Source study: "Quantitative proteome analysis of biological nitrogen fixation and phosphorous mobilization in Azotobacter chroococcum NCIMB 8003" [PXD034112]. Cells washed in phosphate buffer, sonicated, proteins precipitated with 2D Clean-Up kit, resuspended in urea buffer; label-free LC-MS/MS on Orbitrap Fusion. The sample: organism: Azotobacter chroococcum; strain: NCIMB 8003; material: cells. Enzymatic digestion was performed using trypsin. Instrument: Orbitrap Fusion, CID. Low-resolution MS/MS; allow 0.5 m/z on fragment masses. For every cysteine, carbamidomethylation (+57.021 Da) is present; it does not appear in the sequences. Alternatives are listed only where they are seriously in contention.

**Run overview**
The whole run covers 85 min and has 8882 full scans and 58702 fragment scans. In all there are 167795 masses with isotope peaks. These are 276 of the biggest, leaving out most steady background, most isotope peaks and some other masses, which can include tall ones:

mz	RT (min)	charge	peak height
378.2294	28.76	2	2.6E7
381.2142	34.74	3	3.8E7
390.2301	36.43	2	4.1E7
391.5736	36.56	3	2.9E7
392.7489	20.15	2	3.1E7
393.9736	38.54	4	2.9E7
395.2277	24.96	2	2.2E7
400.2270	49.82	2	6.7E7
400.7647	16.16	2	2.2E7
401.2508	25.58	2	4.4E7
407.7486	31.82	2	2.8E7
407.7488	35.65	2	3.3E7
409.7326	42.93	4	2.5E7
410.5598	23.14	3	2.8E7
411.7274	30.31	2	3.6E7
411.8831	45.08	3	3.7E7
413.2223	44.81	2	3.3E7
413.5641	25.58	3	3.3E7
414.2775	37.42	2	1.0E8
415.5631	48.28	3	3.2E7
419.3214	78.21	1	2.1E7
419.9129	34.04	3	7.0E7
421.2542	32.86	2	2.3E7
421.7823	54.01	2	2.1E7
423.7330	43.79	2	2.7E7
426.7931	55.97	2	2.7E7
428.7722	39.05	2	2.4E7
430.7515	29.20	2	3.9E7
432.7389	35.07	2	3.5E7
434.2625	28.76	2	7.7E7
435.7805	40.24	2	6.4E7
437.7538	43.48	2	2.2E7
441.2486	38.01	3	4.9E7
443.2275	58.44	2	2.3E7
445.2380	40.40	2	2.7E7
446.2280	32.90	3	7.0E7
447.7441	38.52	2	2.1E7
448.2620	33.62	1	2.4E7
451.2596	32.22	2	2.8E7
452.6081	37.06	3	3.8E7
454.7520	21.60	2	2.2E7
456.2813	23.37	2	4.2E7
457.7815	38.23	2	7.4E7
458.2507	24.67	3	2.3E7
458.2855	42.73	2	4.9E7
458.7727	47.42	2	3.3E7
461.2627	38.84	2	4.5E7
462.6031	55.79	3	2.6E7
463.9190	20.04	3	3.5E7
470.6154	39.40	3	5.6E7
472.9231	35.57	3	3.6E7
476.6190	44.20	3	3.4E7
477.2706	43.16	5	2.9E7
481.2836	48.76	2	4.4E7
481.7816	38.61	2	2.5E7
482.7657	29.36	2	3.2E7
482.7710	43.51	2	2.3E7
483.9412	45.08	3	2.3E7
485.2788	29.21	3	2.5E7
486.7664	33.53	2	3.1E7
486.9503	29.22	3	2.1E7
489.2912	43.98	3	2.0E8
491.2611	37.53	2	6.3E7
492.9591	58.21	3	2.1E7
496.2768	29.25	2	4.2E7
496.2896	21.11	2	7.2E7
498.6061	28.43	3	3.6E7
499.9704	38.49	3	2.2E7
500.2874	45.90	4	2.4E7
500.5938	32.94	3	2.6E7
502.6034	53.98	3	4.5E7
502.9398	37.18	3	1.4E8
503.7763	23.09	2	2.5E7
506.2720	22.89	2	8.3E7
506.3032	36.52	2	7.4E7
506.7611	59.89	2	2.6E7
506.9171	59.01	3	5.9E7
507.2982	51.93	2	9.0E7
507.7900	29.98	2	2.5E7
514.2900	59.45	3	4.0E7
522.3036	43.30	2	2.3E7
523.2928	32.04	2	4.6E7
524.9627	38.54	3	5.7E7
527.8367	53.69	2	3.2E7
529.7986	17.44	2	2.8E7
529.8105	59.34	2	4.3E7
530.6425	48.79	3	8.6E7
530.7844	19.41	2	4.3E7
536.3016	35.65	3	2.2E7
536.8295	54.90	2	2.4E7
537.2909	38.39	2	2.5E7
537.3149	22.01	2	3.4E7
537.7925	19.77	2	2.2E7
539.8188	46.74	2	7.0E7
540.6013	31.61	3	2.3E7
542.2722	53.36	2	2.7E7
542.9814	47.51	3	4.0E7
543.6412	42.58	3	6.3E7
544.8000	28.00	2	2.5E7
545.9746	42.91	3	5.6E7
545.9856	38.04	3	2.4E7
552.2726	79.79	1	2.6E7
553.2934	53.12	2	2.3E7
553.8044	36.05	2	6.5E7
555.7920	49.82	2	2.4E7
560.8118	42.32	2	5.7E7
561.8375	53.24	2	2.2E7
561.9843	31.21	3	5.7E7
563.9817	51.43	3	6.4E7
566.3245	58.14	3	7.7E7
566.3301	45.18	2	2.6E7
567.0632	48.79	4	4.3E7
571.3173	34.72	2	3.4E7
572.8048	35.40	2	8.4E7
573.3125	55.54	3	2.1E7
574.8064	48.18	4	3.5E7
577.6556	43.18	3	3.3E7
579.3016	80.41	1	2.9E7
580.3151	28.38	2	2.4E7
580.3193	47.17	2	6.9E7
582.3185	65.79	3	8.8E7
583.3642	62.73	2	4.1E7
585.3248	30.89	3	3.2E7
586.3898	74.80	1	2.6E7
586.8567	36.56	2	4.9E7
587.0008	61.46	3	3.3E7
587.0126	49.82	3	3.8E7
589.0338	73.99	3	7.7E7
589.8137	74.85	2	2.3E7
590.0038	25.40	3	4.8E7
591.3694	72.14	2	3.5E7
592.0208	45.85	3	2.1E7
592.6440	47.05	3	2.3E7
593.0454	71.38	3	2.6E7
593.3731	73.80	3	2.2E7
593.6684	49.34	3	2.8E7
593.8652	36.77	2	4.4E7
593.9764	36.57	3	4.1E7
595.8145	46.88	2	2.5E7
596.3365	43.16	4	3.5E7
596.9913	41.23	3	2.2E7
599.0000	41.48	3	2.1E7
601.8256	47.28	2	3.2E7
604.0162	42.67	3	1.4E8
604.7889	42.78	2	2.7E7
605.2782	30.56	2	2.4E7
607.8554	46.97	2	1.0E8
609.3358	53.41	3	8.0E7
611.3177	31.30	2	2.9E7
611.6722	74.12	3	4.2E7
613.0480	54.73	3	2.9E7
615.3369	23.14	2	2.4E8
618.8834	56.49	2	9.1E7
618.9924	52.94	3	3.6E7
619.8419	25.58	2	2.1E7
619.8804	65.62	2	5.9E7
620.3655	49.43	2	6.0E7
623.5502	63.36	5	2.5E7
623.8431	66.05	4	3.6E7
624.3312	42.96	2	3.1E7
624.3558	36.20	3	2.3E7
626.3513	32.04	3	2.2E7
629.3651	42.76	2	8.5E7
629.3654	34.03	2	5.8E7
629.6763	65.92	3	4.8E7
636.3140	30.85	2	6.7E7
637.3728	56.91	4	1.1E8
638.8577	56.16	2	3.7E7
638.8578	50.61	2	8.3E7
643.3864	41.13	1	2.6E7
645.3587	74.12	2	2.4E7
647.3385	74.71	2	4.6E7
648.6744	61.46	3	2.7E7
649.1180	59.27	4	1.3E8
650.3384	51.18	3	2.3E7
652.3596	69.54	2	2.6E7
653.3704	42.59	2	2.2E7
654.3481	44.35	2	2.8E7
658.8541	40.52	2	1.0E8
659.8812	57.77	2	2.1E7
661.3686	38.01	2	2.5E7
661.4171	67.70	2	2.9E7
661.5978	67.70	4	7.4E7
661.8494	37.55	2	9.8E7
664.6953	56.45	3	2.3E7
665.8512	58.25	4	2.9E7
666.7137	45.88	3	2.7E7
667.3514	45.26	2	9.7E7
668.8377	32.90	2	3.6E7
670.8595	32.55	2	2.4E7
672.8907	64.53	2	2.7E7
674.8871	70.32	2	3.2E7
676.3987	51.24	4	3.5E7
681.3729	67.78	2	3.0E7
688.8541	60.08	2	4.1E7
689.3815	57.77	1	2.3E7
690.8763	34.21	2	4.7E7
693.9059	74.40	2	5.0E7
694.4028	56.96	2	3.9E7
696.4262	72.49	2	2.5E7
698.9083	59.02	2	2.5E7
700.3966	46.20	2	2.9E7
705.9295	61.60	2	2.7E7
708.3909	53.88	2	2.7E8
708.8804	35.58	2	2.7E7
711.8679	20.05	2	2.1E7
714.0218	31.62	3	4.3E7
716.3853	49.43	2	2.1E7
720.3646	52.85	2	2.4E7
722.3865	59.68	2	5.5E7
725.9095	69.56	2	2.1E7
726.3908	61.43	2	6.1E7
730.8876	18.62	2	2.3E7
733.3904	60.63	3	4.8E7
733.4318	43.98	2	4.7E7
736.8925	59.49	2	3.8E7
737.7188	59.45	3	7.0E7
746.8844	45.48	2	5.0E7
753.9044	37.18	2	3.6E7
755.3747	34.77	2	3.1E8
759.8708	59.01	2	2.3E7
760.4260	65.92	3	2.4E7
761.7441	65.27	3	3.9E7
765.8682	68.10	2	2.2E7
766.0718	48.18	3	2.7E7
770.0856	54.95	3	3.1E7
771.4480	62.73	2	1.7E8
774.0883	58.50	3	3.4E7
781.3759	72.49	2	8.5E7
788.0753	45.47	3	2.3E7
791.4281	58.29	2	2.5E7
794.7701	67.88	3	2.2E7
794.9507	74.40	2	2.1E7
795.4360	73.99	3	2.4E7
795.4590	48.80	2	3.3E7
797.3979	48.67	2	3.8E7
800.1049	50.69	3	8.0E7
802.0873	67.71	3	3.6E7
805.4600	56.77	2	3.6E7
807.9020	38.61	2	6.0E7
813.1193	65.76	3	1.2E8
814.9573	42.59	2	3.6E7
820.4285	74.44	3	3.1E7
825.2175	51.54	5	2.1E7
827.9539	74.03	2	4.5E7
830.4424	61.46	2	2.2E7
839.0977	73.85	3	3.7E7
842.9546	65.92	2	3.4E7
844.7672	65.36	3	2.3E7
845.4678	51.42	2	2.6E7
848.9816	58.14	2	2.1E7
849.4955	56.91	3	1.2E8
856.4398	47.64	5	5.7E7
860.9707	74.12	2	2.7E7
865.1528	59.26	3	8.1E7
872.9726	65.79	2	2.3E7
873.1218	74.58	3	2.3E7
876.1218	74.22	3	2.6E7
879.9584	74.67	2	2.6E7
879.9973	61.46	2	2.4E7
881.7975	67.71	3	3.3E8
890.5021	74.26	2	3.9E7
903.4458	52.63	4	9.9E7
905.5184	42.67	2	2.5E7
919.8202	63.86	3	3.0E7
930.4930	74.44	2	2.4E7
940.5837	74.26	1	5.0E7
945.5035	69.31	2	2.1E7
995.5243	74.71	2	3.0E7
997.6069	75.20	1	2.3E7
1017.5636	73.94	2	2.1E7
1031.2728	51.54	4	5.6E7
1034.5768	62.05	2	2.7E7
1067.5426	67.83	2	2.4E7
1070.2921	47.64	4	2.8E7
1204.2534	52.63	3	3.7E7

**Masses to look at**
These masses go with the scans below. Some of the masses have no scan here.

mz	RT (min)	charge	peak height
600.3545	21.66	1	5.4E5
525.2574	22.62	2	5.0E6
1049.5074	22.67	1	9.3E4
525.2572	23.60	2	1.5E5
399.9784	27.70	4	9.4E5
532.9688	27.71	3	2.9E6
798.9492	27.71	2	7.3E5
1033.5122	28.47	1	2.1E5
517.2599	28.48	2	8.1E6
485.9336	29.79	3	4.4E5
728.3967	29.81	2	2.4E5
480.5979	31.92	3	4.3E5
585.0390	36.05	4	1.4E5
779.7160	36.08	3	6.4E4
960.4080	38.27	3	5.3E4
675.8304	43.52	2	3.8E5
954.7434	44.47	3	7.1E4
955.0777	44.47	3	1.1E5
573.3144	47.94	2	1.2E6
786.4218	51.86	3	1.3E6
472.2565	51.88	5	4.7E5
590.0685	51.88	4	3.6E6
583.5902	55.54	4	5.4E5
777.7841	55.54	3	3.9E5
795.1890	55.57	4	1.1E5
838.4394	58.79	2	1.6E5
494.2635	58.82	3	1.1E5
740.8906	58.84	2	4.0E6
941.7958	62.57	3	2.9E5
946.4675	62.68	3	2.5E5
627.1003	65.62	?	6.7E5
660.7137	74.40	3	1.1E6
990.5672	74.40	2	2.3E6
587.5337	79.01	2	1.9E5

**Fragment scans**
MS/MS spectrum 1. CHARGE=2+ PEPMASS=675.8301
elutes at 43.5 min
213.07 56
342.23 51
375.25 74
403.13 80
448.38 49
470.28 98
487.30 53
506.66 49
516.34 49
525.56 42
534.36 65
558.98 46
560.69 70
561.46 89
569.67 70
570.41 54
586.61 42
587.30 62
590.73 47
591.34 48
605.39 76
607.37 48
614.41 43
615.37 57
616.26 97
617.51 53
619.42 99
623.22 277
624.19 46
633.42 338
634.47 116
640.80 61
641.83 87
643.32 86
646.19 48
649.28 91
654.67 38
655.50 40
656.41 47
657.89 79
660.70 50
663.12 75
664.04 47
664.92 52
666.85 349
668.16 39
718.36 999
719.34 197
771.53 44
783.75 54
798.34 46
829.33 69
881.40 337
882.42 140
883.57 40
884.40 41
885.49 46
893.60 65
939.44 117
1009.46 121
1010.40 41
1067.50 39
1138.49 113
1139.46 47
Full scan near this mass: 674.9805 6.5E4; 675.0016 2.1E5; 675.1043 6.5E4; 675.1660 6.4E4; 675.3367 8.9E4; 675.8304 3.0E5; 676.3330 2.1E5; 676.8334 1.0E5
Fragment assignments: 375.25: y3; 718.36: y6; 881.40: y7; 1009.46: y8; 1138.49: y9; 619.42: y10^2+; 342.23: b3; 470.28: b4; 633.42: b5; 615.37: b5-H2O; 616.26: b5-NH3; 605.39: a5; 666.85: precursor-H2O^2+; 634.47: b5 iso1; 719.34: y6 iso1; 882.42: y7 iso1; 1010.40: y8 iso1; 1139.46: y9 iso1
Rank 1: LVEQYPDMAER (99%)

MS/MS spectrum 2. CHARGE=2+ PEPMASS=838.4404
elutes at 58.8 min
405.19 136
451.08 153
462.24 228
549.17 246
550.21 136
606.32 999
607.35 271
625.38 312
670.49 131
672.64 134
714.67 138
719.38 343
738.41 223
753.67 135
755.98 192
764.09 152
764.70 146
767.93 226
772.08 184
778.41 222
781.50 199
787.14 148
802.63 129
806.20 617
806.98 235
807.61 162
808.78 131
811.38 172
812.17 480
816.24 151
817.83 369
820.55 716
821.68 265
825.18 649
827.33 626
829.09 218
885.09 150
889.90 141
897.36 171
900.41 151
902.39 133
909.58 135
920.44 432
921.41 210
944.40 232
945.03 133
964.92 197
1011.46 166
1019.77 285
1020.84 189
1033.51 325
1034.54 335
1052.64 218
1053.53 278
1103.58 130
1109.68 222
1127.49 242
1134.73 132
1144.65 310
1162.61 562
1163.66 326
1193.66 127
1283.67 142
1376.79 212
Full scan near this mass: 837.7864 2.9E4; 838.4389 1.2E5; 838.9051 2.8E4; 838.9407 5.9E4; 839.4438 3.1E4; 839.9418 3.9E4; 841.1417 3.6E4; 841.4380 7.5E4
Fragment assignments: 462.24: y4; 549.17: y5; 606.32: y6; 719.38: y7; 920.44: y9; 1033.51: y10; 1162.61: y11; 1376.79: y13; 1127.49: b11; 902.39: y9-H2O; 625.38: b6-H2O; 738.41: b7-H2O; 1052.64: b10-H2O; 1053.53: b10-NH3; 1109.68: b11-H2O; 1283.67: b13-H2O; 607.35: y6 iso1; 921.41: y9 iso1; 1163.66: y11 iso1
Rank 1: EAVTLELNSLGSSEAR (99%)

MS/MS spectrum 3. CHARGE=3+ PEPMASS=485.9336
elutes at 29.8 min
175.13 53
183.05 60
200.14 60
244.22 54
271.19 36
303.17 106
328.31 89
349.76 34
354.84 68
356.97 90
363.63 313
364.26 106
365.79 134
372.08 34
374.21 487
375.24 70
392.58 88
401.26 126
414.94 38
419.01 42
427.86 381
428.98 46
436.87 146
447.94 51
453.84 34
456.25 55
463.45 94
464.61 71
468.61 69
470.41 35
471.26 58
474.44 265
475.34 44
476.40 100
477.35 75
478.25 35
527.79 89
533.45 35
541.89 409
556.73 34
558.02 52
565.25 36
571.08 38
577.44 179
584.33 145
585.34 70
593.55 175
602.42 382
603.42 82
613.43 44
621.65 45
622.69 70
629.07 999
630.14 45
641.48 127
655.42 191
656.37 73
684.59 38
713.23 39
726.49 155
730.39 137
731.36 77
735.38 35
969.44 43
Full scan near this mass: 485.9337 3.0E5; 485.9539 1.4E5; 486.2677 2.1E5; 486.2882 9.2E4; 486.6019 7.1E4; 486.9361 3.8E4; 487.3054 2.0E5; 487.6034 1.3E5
Fragment assignments: 175.13: y1; 303.17: y2; 374.21: y3; 602.42: y5; 730.39: y6; 365.79: y6^2+; 401.26: y7^2+; 436.87: y8^2+; 558.02: y10^2+; 471.26: b4; 584.33: b5; 655.42: b6; 328.31: b6^2+; 726.49: b7; 363.63: b7^2+; 427.86: b8^2+; 969.44: b9; 541.89: b10^2+; 476.40: b9-H2O^2+; 577.44: b11^2+ or y11-H2O^2+; 641.48: b12^2+ or y12-H2O^2+; 375.24: y3 iso1; 603.42: y5 iso1; 656.37: b6 iso1; 731.36: y6 iso1
Rank 1: RQGEIAAQDIAQR (99%)

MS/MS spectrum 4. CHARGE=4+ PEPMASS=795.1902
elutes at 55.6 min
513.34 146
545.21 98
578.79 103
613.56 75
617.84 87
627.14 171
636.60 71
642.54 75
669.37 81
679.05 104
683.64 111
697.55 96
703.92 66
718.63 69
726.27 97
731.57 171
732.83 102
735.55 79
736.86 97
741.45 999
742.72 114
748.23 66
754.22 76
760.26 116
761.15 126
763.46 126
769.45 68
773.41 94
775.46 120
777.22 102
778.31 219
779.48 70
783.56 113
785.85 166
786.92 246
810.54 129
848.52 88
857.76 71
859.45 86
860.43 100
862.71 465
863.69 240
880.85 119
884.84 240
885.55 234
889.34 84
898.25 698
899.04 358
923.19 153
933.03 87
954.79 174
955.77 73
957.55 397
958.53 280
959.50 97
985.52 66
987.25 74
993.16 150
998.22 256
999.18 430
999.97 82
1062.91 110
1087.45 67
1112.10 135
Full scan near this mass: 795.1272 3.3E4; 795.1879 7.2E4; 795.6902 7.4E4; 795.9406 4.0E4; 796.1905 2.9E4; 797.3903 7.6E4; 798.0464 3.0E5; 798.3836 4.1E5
Fragment assignments: 862.71: y16^2+; 898.25: y17^2+; 998.22: y19^2+; 1062.91: y20^2+; 741.45: y21^3+; 810.54: b8; 957.55: b9; 954.79: y18^2+ or b27^3+; 958.53: b9 iso1
Rank 1: AIDIKAPTFPESIADGTVATWHKKPGEAVK (90%)

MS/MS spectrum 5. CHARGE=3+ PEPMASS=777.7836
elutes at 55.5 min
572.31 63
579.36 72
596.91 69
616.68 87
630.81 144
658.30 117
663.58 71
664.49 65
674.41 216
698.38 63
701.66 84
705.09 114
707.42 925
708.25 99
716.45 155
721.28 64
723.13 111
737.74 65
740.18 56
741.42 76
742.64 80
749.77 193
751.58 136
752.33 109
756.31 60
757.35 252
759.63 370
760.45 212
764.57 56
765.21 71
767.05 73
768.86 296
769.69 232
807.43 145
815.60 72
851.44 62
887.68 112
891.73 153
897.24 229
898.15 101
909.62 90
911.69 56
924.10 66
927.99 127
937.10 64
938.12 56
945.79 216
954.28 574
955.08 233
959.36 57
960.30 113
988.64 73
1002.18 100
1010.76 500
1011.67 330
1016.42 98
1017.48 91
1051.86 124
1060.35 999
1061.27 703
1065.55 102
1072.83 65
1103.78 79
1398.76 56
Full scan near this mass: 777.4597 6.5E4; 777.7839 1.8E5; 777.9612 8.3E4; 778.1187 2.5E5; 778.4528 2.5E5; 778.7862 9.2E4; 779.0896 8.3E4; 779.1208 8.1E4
Fragment assignments: 759.63: y7; 1016.42: y9; 751.58: y14^2+; 815.60: y15^2+; 897.24: y16^2+; 954.28: y17^2+; 1010.76: y18^2+; 1060.35: y19^2+; 707.42: y19^3+; 658.30: b12^2+; 741.42: y7-H2O; 674.41: a6 or y18^3+; 723.13: y13^2+ or b13^2+; 887.68: y8 or b8; 760.45: y7 iso1
Rank 1: LVVLNYQGGKKDEQPFVLVGK (99%)

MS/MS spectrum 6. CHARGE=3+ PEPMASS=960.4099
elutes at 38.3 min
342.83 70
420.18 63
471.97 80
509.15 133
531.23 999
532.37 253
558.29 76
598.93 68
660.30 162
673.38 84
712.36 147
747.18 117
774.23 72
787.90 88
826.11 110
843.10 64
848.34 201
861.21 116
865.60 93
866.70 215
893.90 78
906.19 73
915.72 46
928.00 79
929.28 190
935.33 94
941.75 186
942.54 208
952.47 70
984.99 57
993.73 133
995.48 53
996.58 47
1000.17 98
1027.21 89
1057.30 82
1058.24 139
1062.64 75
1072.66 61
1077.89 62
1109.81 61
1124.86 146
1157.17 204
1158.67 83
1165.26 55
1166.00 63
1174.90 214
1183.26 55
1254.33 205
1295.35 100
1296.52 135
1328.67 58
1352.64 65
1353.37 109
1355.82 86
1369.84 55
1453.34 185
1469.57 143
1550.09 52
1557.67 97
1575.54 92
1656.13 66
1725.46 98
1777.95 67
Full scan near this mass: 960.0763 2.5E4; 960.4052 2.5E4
Fragment assignments: 531.23: y5; 660.30: y6; 747.18: y7; 848.34: y8; 995.48: y9; 1027.21: y19^2+; 826.11: b7; 1254.33: b11; 1469.57: b13; 942.54: b17^2+; 1109.81: b20^2+; 1174.90: b21^2+; 1057.30: b19-H2O^2+; 1295.35: y11 or b24^2+; 532.37: y5 iso1
Rank 1: RYGNDGYGENQNTGGNWM[Oxidation]TSEPGSDR at M+1 (90%)

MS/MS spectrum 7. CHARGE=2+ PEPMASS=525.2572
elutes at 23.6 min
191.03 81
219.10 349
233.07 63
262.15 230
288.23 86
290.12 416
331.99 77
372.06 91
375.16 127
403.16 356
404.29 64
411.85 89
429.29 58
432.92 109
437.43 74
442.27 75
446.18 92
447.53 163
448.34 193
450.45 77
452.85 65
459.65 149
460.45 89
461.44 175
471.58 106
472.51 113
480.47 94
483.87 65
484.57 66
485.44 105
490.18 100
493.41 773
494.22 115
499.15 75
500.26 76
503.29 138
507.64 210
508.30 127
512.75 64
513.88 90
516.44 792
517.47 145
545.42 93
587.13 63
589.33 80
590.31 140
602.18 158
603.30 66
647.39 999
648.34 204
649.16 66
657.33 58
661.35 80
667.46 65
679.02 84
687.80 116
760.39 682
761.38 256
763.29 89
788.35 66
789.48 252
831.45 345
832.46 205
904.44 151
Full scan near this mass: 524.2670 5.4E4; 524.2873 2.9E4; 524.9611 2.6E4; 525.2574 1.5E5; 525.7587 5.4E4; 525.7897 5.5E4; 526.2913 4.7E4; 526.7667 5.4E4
Fragment assignments: 590.31: y5; 647.39: y6; 760.39: y7; 831.45: y8; 219.10: b2; 290.12: b3; 403.16: b4; 589.33: b6; 442.27: b5-H2O; 191.03: a2; 262.15: a3; 375.16: a4; 516.44: precursor-H2O^2+; 404.29: b4 iso1; 648.34: y6 iso1; 761.38: y7 iso1
Rank 1: M[Oxidation]AALGEENAK (99%)

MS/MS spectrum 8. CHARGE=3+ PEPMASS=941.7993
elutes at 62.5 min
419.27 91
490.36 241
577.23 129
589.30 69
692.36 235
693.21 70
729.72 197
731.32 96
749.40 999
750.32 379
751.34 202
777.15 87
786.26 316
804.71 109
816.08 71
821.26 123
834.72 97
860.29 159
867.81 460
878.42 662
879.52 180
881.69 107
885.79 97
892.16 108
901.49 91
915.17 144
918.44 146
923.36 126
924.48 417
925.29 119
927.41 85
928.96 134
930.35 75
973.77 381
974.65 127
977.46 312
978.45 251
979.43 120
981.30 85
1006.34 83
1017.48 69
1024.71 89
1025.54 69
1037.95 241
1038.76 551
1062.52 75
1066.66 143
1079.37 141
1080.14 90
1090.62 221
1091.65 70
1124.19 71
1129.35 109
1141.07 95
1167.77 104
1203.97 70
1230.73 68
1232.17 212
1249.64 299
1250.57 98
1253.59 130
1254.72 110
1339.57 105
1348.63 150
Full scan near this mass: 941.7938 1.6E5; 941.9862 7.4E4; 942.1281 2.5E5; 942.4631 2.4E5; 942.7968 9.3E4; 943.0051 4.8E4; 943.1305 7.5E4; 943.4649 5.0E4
Fragment assignments: 419.27: y5; 490.36: y6; 577.23: y7; 692.36: y8; 749.40: y9; 878.42: y10; 977.46: y11; 1090.62: y12; 729.72: b13^2+; 786.26: b14^2+; 867.81: b15^2+; 973.77: b17^2+; 1037.95: b18^2+; 1066.66: b19^2+; 1124.19: b20^2+; 1167.77: b21^2+; 777.15: b14-H2O^2+; 915.17: b16-H2O^2+; 1253.59: y13 or y24-H2O^2+; 693.21: y8 iso1; 750.32: y9 iso1; 879.52: y10 iso1; 1091.65: y12 iso1
Rank 1: LADCQEKDPALSELYIVEGDSAGGSAK (65%); LADCQEKDPALSELYLVEGDSAGGSAK (25%)

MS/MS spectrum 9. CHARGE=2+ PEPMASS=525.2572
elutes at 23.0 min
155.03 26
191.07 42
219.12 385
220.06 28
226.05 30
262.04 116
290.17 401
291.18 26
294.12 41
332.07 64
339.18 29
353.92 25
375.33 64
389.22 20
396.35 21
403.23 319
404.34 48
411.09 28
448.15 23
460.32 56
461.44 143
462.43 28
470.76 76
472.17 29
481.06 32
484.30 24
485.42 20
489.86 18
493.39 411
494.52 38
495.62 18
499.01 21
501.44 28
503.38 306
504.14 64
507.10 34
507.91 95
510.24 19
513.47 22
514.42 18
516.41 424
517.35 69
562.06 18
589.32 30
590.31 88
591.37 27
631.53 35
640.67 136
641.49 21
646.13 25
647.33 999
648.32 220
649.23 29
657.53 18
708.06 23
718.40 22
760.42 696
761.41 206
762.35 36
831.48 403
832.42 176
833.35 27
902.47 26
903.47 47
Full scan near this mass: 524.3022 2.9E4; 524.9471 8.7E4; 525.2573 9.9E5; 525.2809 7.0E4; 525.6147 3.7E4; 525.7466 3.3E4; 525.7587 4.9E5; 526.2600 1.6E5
The same precursor as scan 7. Recurring here: that scan's b2, b3, b4, b6, y5, y6, y7 and y8.
Fragment assignments: 461.44: y4; 590.31: y5; 647.33: y6; 760.42: y7; 831.48: y8; 902.47: y9; 219.12: b2; 290.17: b3; 403.23: b4; 460.32: b5; 589.32: b6; 718.40: b7; 832.42: b8; 903.47: b9; 191.07: a2; 262.04: a3; 375.33: a4; 516.41: precursor-H2O^2+; 404.34: b4 iso1; 462.43: y4 iso1; 591.37: y5 iso1; 648.32: y6 iso1; 761.41: y7 iso1; 833.35: b8 iso1
Rank 1: M[Oxidation]AALGEENAK (99%)

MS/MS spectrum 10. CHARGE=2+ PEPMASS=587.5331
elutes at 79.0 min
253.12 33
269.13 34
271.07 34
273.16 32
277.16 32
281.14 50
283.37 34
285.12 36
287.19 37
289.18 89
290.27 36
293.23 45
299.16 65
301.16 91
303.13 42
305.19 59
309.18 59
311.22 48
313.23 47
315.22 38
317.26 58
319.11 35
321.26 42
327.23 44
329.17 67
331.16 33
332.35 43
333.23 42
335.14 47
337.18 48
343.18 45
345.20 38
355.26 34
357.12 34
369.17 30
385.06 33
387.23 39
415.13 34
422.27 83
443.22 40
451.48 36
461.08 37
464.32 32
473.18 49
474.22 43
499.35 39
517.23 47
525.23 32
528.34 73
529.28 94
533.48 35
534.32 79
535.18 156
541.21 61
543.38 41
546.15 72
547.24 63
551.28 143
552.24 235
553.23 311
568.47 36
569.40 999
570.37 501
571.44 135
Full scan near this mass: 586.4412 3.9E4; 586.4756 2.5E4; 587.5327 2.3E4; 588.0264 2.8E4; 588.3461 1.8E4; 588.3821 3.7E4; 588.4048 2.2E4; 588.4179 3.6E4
Fragment assignments: no assignments
Rank 1: not identified

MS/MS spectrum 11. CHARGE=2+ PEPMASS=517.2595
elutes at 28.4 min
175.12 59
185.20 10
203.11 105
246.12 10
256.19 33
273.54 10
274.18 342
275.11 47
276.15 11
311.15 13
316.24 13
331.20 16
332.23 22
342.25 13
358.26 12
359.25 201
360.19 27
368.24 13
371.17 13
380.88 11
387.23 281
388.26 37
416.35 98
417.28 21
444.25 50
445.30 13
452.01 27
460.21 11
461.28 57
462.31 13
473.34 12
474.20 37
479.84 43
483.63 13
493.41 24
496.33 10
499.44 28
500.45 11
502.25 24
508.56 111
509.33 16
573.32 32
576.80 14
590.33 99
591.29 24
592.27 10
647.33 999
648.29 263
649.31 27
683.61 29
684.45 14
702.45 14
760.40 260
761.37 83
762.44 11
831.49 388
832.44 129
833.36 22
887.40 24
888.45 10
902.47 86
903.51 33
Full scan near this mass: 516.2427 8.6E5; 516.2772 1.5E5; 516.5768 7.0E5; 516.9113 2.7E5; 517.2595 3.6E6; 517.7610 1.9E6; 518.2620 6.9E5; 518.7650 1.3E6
Against scan 7, this peptide measures about 16.00 Da lighter. Shared peaks include that scan's y5, y6, y7 and y8. Moved by the same mass: that scan's b2 to 203.11, b3 to 274.18, b4 to 387.23.
Fragment assignments: 332.23: y3; 461.28: y4; 590.33: y5; 647.33: y6; 760.40: y7; 831.49: y8; 416.35: y8^2+; 902.47: y9; 452.01: y9^2+; 203.11: b2; 274.18: b3; 387.23: b4; 887.40: b9; 256.19: b3-H2O; 175.12: a2; 359.25: a4; 508.56: precursor-H2O^2+; 388.26: b4 iso1; 462.31: y4 iso1; 591.29: y5 iso1; 648.29: y6 iso1; 761.37: y7 iso1; 832.44: y8 iso1; 888.45: b9 iso1; 903.51: y9 iso1
Rank 1: MAALGEENAK (99%)

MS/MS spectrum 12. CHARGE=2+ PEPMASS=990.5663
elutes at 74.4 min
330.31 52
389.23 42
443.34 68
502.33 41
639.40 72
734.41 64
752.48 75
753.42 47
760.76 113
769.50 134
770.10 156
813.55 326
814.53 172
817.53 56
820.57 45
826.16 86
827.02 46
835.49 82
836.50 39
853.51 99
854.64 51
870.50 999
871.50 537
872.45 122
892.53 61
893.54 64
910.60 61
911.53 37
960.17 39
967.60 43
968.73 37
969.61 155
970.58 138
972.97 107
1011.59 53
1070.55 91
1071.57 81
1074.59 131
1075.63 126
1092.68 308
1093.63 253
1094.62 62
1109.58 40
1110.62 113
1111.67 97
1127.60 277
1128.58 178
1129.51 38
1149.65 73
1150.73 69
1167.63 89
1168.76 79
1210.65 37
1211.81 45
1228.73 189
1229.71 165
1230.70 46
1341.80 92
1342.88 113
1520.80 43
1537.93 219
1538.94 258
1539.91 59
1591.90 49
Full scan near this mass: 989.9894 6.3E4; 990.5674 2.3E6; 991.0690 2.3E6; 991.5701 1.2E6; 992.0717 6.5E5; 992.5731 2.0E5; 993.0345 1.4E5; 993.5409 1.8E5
Fragment assignments: 389.23: y3; 502.33: y4; 813.55: y7; 870.50: y8; 969.61: y9; 1070.55: y10; 1127.60: y11; 1228.73: y12; 1341.80: y13; 1537.93: y15; 769.50: y15^2+; 826.16: y16^2+; 330.31: b3; 443.34: b4; 639.40: b6; 752.48: b7; 853.51: b8; 910.60: b9; 1011.59: b10; 1167.63: b12; 1591.90: b16; 1109.58: y11-H2O; 1210.65: y12-H2O; 1211.81: y12-NH3; 1520.80: y15-NH3; 734.41: b7-H2O; 835.49: b8-H2O; 892.53: b9-H2O; 893.54: b9-NH3; 1092.68: b11-H2O; 1149.65: b12-H2O; 1110.62: b11 or y11-NH3; 753.42: b7 iso1; 814.53: y7 iso1; 854.64: b8 iso1; 871.50: y8 iso1; 911.53: b9 iso1; 1093.63: b11-H2O iso1; 1128.58: y11 iso1; 1168.76: b12 iso1; 1229.71: y12 iso1; 1538.94: y15 iso1
Rank 1: TVELPVLTGTVGPDVIDVR (99%)

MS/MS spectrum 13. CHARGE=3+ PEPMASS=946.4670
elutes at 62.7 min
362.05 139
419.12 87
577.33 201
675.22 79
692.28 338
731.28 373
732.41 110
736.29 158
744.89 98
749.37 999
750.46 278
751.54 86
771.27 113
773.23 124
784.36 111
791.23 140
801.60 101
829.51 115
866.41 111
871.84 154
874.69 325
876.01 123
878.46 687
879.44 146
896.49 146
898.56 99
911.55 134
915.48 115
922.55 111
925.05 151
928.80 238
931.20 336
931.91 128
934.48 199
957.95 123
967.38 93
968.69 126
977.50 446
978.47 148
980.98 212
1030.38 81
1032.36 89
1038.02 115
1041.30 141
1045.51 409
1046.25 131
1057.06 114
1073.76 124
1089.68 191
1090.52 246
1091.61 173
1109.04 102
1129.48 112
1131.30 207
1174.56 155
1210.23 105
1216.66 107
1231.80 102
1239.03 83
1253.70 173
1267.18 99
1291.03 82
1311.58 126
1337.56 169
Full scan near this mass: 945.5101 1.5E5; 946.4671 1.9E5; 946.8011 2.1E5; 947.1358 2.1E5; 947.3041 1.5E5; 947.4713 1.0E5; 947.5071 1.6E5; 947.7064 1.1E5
Fragment assignments: 419.12: y5; 577.33: y7; 692.28: y8; 749.37: y9; 878.46: y10; 977.50: y11; 1090.52: y12; 1253.70: y13; 731.28: b6; 736.29: b13^2+; 874.69: b15^2+; 931.20: b16^2+; 1045.51: b18^2+; 1073.76: b19^2+; 1131.30: b20^2+; 1174.56: b21^2+; 1210.23: b22^2+; 1267.18: b24^2+; 980.98: b17^2+ or y20-H2O^2+; 732.41: b6 iso1; 750.46: y9 iso1; 879.44: y10 iso1; 978.47: y11 iso1; 1091.61: y12 iso1
Rank 1: LADCQE[Methyl]KDPALSELYIVEGDSAGGSAK (30%); LAD[Methyl]CQEKDPALSELYIVEGDSAGGSAK (25%); LADCQEKDPALSE[Methyl]LYIVEGDSAGGSAK (15%); LADCQEKD[Methyl]PALSELYIVEGDSAGGSAK (10%)

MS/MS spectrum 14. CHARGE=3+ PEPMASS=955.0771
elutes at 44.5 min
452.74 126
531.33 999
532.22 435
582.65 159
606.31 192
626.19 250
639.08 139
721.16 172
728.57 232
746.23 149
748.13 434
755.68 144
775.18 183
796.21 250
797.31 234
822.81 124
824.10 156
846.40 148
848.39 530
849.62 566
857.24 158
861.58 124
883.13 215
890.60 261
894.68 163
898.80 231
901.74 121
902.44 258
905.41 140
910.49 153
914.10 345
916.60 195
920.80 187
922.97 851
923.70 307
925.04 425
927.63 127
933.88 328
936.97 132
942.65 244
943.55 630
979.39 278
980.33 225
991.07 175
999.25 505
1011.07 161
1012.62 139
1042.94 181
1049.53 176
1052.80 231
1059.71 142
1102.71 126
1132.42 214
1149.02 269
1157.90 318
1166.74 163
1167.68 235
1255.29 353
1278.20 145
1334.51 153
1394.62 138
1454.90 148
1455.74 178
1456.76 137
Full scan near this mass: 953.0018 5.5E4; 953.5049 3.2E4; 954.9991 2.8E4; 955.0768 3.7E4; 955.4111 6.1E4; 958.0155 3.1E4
Fragment assignments: 531.33: y5; 848.39: y8; 979.39: y9; 748.13: y14^2+; 606.31: b5; 849.62: b16^2+; 942.65: b17^2+; 1166.74: b21^2+; 1049.53: b19-H2O^2+; 1278.20: b24-H2O^2+; 532.22: y5 iso1
Rank 1: RYGNDGYGENQNTGGNWMTSEPGSDR at M+1 (60%); RYGNDGYGENQNTGGN[Deamidated]WMTSEPGSDR (10%)

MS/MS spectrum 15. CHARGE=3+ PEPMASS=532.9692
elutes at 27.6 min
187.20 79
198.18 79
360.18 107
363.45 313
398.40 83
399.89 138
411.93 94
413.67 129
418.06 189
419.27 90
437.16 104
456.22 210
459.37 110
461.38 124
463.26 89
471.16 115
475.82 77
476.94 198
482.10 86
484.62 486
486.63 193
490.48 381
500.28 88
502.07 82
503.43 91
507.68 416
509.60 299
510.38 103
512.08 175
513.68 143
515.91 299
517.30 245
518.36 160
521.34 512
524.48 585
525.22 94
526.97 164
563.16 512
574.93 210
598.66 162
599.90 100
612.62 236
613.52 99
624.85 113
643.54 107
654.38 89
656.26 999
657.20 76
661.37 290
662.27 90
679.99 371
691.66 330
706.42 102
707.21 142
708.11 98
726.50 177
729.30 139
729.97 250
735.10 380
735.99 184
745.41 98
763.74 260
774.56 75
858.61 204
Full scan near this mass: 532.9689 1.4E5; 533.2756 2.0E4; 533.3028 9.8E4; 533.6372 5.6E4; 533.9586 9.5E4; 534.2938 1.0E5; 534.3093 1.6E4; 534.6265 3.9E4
Fragment assignments: 517.30: y5; 654.38: y6; 563.16: y11^2+; 612.62: y12^2+; 656.26: y13^2+; 691.66: y14^2+; 735.10: y15^2+; 490.48: y15^3+; 763.74: y16^2+; 500.28: y5-NH3; 198.18: b3-H2O; 363.45: y7^2+ or b9-H2O^2+; 463.26: y9^2+ or b11-H2O^2+; 484.62: b16^3+ or y15-H2O^3+
Rank 1: AGSASVAKAEAHGLTVK (99%)

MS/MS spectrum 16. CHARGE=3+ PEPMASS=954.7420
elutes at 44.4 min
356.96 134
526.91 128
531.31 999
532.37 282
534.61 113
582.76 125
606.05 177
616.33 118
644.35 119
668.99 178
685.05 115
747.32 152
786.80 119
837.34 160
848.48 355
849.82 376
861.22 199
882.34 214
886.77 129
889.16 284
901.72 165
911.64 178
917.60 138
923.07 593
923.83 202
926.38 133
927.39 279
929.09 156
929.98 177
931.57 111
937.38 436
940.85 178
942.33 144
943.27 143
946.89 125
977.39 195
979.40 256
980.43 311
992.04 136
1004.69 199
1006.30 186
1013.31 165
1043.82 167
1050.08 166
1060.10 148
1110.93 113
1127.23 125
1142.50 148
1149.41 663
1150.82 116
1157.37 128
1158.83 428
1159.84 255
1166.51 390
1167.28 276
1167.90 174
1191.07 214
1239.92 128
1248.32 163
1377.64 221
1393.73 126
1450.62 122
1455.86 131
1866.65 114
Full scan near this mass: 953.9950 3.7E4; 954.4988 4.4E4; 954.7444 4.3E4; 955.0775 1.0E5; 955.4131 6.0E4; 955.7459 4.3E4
Fragment assignments: 531.31: y5; 747.32: y7; 848.48: y8; 979.40: y9; 668.99: y12^2+; 1393.73: y13; 926.38: y17^2+; 685.05: b12^2+; 849.82: b16^2+; 942.33: b17^2+; 1166.51: b21^2+; 532.37: y5 iso1
Rank 1: RYGNDGYGENQNTGGNWMTSEPGSDR (90%)

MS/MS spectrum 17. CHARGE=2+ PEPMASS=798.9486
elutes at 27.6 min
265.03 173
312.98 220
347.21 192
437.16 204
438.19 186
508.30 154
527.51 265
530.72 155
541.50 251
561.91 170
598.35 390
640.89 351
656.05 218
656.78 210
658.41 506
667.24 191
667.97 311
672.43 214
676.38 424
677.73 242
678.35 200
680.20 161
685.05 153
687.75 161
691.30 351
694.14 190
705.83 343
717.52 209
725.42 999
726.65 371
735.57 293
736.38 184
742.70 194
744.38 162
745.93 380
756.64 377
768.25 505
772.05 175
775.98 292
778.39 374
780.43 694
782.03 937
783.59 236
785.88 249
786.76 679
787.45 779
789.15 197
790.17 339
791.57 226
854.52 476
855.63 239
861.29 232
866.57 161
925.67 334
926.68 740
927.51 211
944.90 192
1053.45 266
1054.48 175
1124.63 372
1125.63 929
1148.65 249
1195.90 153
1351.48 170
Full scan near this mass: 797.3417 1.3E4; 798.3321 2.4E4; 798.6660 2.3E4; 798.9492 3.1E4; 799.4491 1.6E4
Fragment assignments: 347.21: y3; 725.42: y7; 854.52: y8; 925.67: y9; 1053.45: y10; 527.51: y10^2+; 1124.63: y11; 656.05: y13^2+; 691.30: y14^2+; 672.43: b8; 676.38: b15^2+; 790.17: precursor-H2O^2+; 855.63: y8 iso1; 1054.48: y10 iso1
Rank 1: AGSASVAKAEAHGLTVK (99%)

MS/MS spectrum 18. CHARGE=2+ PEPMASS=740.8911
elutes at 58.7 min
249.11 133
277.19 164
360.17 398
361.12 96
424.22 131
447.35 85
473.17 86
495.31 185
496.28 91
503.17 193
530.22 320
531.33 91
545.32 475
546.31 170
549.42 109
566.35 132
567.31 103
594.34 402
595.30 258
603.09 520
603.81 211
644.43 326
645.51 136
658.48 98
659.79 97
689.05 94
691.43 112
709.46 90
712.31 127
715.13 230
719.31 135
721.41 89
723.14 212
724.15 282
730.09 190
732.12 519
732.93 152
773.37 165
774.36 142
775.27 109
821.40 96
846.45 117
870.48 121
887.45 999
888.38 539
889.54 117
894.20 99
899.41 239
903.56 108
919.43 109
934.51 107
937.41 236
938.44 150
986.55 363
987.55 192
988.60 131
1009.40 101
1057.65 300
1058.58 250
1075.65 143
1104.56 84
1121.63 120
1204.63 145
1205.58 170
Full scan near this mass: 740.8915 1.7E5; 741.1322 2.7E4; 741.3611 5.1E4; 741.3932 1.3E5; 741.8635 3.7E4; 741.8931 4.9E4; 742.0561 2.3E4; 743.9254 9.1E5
Fragment assignments: 360.17: y3; 473.17: y4; 530.22: y5; 644.43: y6; 773.37: y7; 887.45: y8; 986.55: y9; 1057.65: y10; 1204.63: y11; 603.09: y11^2+; 277.19: b2; 424.22: b3; 495.31: b4; 594.34: b5; 1121.63: b10; 870.48: y8-NH3; 691.43: b6-NH3; 934.51: b8-NH3; 1104.56: b10-NH3; 249.11: a2; 566.35: a5; 732.12: precursor-H2O^2+; 361.12: y3 iso1; 531.33: y5 iso1; 645.51: y6 iso1; 888.38: y8 iso1; 987.55: y9 iso1; 1058.58: y10 iso1
Rank 1: YLFAVNENGLGQR (99%)

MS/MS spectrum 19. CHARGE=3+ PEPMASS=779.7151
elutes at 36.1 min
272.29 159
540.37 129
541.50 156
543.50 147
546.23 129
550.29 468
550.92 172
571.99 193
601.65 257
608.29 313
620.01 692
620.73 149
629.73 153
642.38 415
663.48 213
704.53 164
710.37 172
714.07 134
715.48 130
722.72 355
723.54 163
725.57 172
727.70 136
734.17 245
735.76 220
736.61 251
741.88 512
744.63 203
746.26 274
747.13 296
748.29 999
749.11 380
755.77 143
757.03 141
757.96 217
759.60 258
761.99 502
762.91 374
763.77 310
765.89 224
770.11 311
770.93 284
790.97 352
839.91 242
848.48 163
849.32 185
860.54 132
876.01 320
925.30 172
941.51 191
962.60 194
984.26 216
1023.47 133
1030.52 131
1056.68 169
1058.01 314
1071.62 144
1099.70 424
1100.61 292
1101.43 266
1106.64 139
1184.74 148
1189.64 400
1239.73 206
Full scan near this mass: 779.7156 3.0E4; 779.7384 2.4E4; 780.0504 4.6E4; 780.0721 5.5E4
Fragment assignments: 608.29: y5; 1030.52: y9; 663.48: y12^2+; 770.11: y15^2+; 876.01: y17^2+; 941.51: b9; 722.72: b14^2+; 734.17: y21^3+ or y14^2+
Rank 1: HSFTNPDAAAHASHGLDVAYQK (99%)

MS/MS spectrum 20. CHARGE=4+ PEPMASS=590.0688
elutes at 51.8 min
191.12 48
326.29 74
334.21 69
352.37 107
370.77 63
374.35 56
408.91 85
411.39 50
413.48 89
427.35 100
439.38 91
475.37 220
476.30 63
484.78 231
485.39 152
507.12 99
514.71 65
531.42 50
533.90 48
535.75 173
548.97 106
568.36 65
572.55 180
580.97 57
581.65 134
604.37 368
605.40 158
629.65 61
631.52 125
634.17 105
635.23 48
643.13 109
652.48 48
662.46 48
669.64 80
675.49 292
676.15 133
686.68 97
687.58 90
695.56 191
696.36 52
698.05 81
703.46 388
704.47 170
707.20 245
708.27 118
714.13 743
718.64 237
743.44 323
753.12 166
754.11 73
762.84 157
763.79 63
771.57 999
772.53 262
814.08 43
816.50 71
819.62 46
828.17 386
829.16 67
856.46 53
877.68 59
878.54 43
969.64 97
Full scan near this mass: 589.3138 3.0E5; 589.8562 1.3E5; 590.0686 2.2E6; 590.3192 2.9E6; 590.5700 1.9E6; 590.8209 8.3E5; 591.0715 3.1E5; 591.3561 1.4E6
Fragment assignments: 374.35: y3; 475.37: y4; 604.37: y5; 703.46: y6; 352.37: y6^2+; 816.50: y7; 408.91: y7^2+; 631.52: y11^2+; 695.56: y12^2+; 753.12: y13^2+; 714.13: y18^3+; 334.21: b3; 370.77: b6^2+; 427.35: b7^2+; 484.78: b8^2+; 548.97: b9^2+; 643.13: b11^2+; 707.20: b12^2+; 771.57: b13^2+; 828.17: b14^2+; 877.68: b15^2+; 698.05: b12-H2O^2+; 191.12: a2; 476.30: y4 iso1; 605.40: y5 iso1; 704.47: y6 iso1
Rank 1: AFDHRLIDQSTQEIVETAKR (99%)

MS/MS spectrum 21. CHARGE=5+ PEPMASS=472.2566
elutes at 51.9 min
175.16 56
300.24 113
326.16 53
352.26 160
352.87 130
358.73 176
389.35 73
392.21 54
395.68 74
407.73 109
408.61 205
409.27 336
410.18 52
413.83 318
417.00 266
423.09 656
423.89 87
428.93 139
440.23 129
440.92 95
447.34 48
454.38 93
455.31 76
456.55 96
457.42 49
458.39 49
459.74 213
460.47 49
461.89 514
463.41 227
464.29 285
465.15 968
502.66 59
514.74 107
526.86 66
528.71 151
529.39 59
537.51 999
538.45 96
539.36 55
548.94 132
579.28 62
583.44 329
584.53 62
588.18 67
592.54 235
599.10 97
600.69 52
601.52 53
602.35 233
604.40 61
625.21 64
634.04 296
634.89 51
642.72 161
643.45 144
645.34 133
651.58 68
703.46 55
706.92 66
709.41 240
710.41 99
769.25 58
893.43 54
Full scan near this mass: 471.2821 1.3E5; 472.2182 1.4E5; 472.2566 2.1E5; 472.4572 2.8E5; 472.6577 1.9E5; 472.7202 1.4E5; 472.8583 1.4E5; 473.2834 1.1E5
Same neutral mass as scan 20, at another charge and at about the same time. The peaks in common include that scan's b9^2+, b11^2+, b12^2+, y5, y6 and y6^2+.
Fragment assignments: 175.16: y1; 604.40: y5; 703.46: y6; 352.26: y6^2+; 537.51: y9^2+; 548.94: b9^2+; 592.54: b10^2+; 642.72: b11^2+; 706.92: b12^2+; 514.74: b13^3+; 583.44: b10-H2O^2+; 634.04: b11-H2O^2+
Rank 1: AFDHRLIDQSTQEIVETAKR (99%)

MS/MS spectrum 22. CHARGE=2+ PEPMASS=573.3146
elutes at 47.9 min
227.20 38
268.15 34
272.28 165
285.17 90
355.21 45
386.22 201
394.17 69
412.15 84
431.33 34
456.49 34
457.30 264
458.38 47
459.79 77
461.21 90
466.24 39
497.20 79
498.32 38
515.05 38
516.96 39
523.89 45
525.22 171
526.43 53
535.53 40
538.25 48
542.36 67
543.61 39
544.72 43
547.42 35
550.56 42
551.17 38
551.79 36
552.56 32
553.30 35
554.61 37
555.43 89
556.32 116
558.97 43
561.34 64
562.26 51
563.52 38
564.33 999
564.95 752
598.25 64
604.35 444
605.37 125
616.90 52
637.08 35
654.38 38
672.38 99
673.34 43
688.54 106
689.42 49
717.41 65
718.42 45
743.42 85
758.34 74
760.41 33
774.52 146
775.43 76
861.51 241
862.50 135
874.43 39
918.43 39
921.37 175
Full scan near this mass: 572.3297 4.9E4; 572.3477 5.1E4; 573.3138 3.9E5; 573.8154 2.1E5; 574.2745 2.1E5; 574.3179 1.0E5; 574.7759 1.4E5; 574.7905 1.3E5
Fragment assignments: 272.28: y2; 386.22: y3; 457.30: y4; 604.35: y5; 717.41: y6; 774.52: y7; 861.51: y8; 285.17: b3; 542.36: b6; 689.42: b7; 760.41: b8; 874.43: b9; 268.15: b3-NH3; 355.21: b4-NH3; 412.15: b5-NH3; 525.22: b6-NH3; 672.38: b7-NH3; 743.42: b8-NH3; 564.33: precursor-H2O^2+; 458.38: y4 iso1; 605.37: y5 iso1; 673.34: b7-NH3 iso1; 775.43: y7 iso1; 862.50: y8 iso1
Rank 1: QGVSGLFANPR (99%)

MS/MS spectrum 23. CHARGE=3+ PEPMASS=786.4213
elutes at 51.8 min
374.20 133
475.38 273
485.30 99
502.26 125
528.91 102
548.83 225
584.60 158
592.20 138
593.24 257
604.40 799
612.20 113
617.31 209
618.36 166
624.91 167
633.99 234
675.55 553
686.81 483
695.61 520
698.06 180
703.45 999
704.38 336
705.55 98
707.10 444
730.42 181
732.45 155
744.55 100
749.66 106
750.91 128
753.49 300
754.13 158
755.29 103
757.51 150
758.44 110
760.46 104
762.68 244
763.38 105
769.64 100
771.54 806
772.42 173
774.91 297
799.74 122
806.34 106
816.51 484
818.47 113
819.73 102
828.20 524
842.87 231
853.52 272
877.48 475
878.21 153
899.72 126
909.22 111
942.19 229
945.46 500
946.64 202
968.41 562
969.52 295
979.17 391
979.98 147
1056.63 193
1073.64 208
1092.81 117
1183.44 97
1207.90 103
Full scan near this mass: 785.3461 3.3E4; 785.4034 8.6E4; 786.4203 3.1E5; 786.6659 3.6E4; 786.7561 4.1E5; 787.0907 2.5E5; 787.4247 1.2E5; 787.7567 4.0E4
Same neutral mass as scan 20, in a different charge state and at about the same time. Shared peaks include scan 20's b14^2+, b15^2+, y3, y4, y5, y6, y7 and y12^2+.
Fragment assignments: 374.20: y3; 475.38: y4; 604.40: y5; 703.45: y6; 816.51: y7; 945.46: y8; 1073.64: y9; 695.61: y12^2+; 675.55: y17^3+; 853.52: b7; 968.41: b8; 548.83: b9^2+; 707.10: b12^2+; 771.54: b13^2+; 828.20: b14^2+; 877.48: b15^2+; 942.19: b16^2+; 1056.63: y9-NH3; 633.99: b11-H2O^2+; 698.06: b12-H2O^2+; 704.38: y6 iso1; 946.64: y8 iso1; 969.52: b8 iso1
Rank 1: AFDHRLIDQSTQEIVETAKR (99%)

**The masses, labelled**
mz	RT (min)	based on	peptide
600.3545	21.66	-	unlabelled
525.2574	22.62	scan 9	M[Oxidation]AALGEENAK
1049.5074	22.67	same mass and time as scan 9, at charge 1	M[Oxidation]AALGEENAK
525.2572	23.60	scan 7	M[Oxidation]AALGEENAK
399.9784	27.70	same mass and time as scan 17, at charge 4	AGSASVAKAEAHGLTVK
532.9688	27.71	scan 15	AGSASVAKAEAHGLTVK
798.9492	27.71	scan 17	AGSASVAKAEAHGLTVK
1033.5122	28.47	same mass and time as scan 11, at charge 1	MAALGEENAK
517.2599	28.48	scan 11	MAALGEENAK
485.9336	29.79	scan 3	RQGEIAAQDIAQR
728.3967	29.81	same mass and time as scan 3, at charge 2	RQGEIAAQDIAQR
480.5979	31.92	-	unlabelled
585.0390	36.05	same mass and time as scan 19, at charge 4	HSFTNPDAAAHASHGLDVAYQK
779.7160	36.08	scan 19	HSFTNPDAAAHASHGLDVAYQK
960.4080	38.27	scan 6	RYGNDGYGENQNTGGNWM[Oxidation]TSEPGSDR at M+1
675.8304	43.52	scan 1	LVEQYPDMAER
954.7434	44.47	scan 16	RYGNDGYGENQNTGGNWMTSEPGSDR
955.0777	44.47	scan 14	RYGNDGYGENQNTGGNWMTSEPGSDR at M+1 (uncertain)
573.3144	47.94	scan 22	QGVSGLFANPR
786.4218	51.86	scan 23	AFDHRLIDQSTQEIVETAKR
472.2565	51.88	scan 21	AFDHRLIDQSTQEIVETAKR
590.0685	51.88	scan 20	AFDHRLIDQSTQEIVETAKR
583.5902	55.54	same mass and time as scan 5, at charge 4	LVVLNYQGGKKDEQPFVLVGK
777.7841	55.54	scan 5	LVVLNYQGGKKDEQPFVLVGK
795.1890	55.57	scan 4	AIDIKAPTFPESIADGTVATWHKKPGEAVK
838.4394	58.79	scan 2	EAVTLELNSLGSSEAR
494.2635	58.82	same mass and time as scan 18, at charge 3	YLFAVNENGLGQR
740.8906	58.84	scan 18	YLFAVNENGLGQR
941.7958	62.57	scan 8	LADCQEKDPALSELYIVEGDSAGGSAK (I or L uncertain)
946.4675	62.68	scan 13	LADCQE[Methyl]KDPALSELYIVEGDSAGGSAK (only a guess)
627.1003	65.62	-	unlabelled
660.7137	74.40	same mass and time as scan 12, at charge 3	TVELPVLTGTVGPDVIDVR
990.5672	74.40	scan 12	TVELPVLTGTVGPDVIDVR
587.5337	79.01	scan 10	unlabelled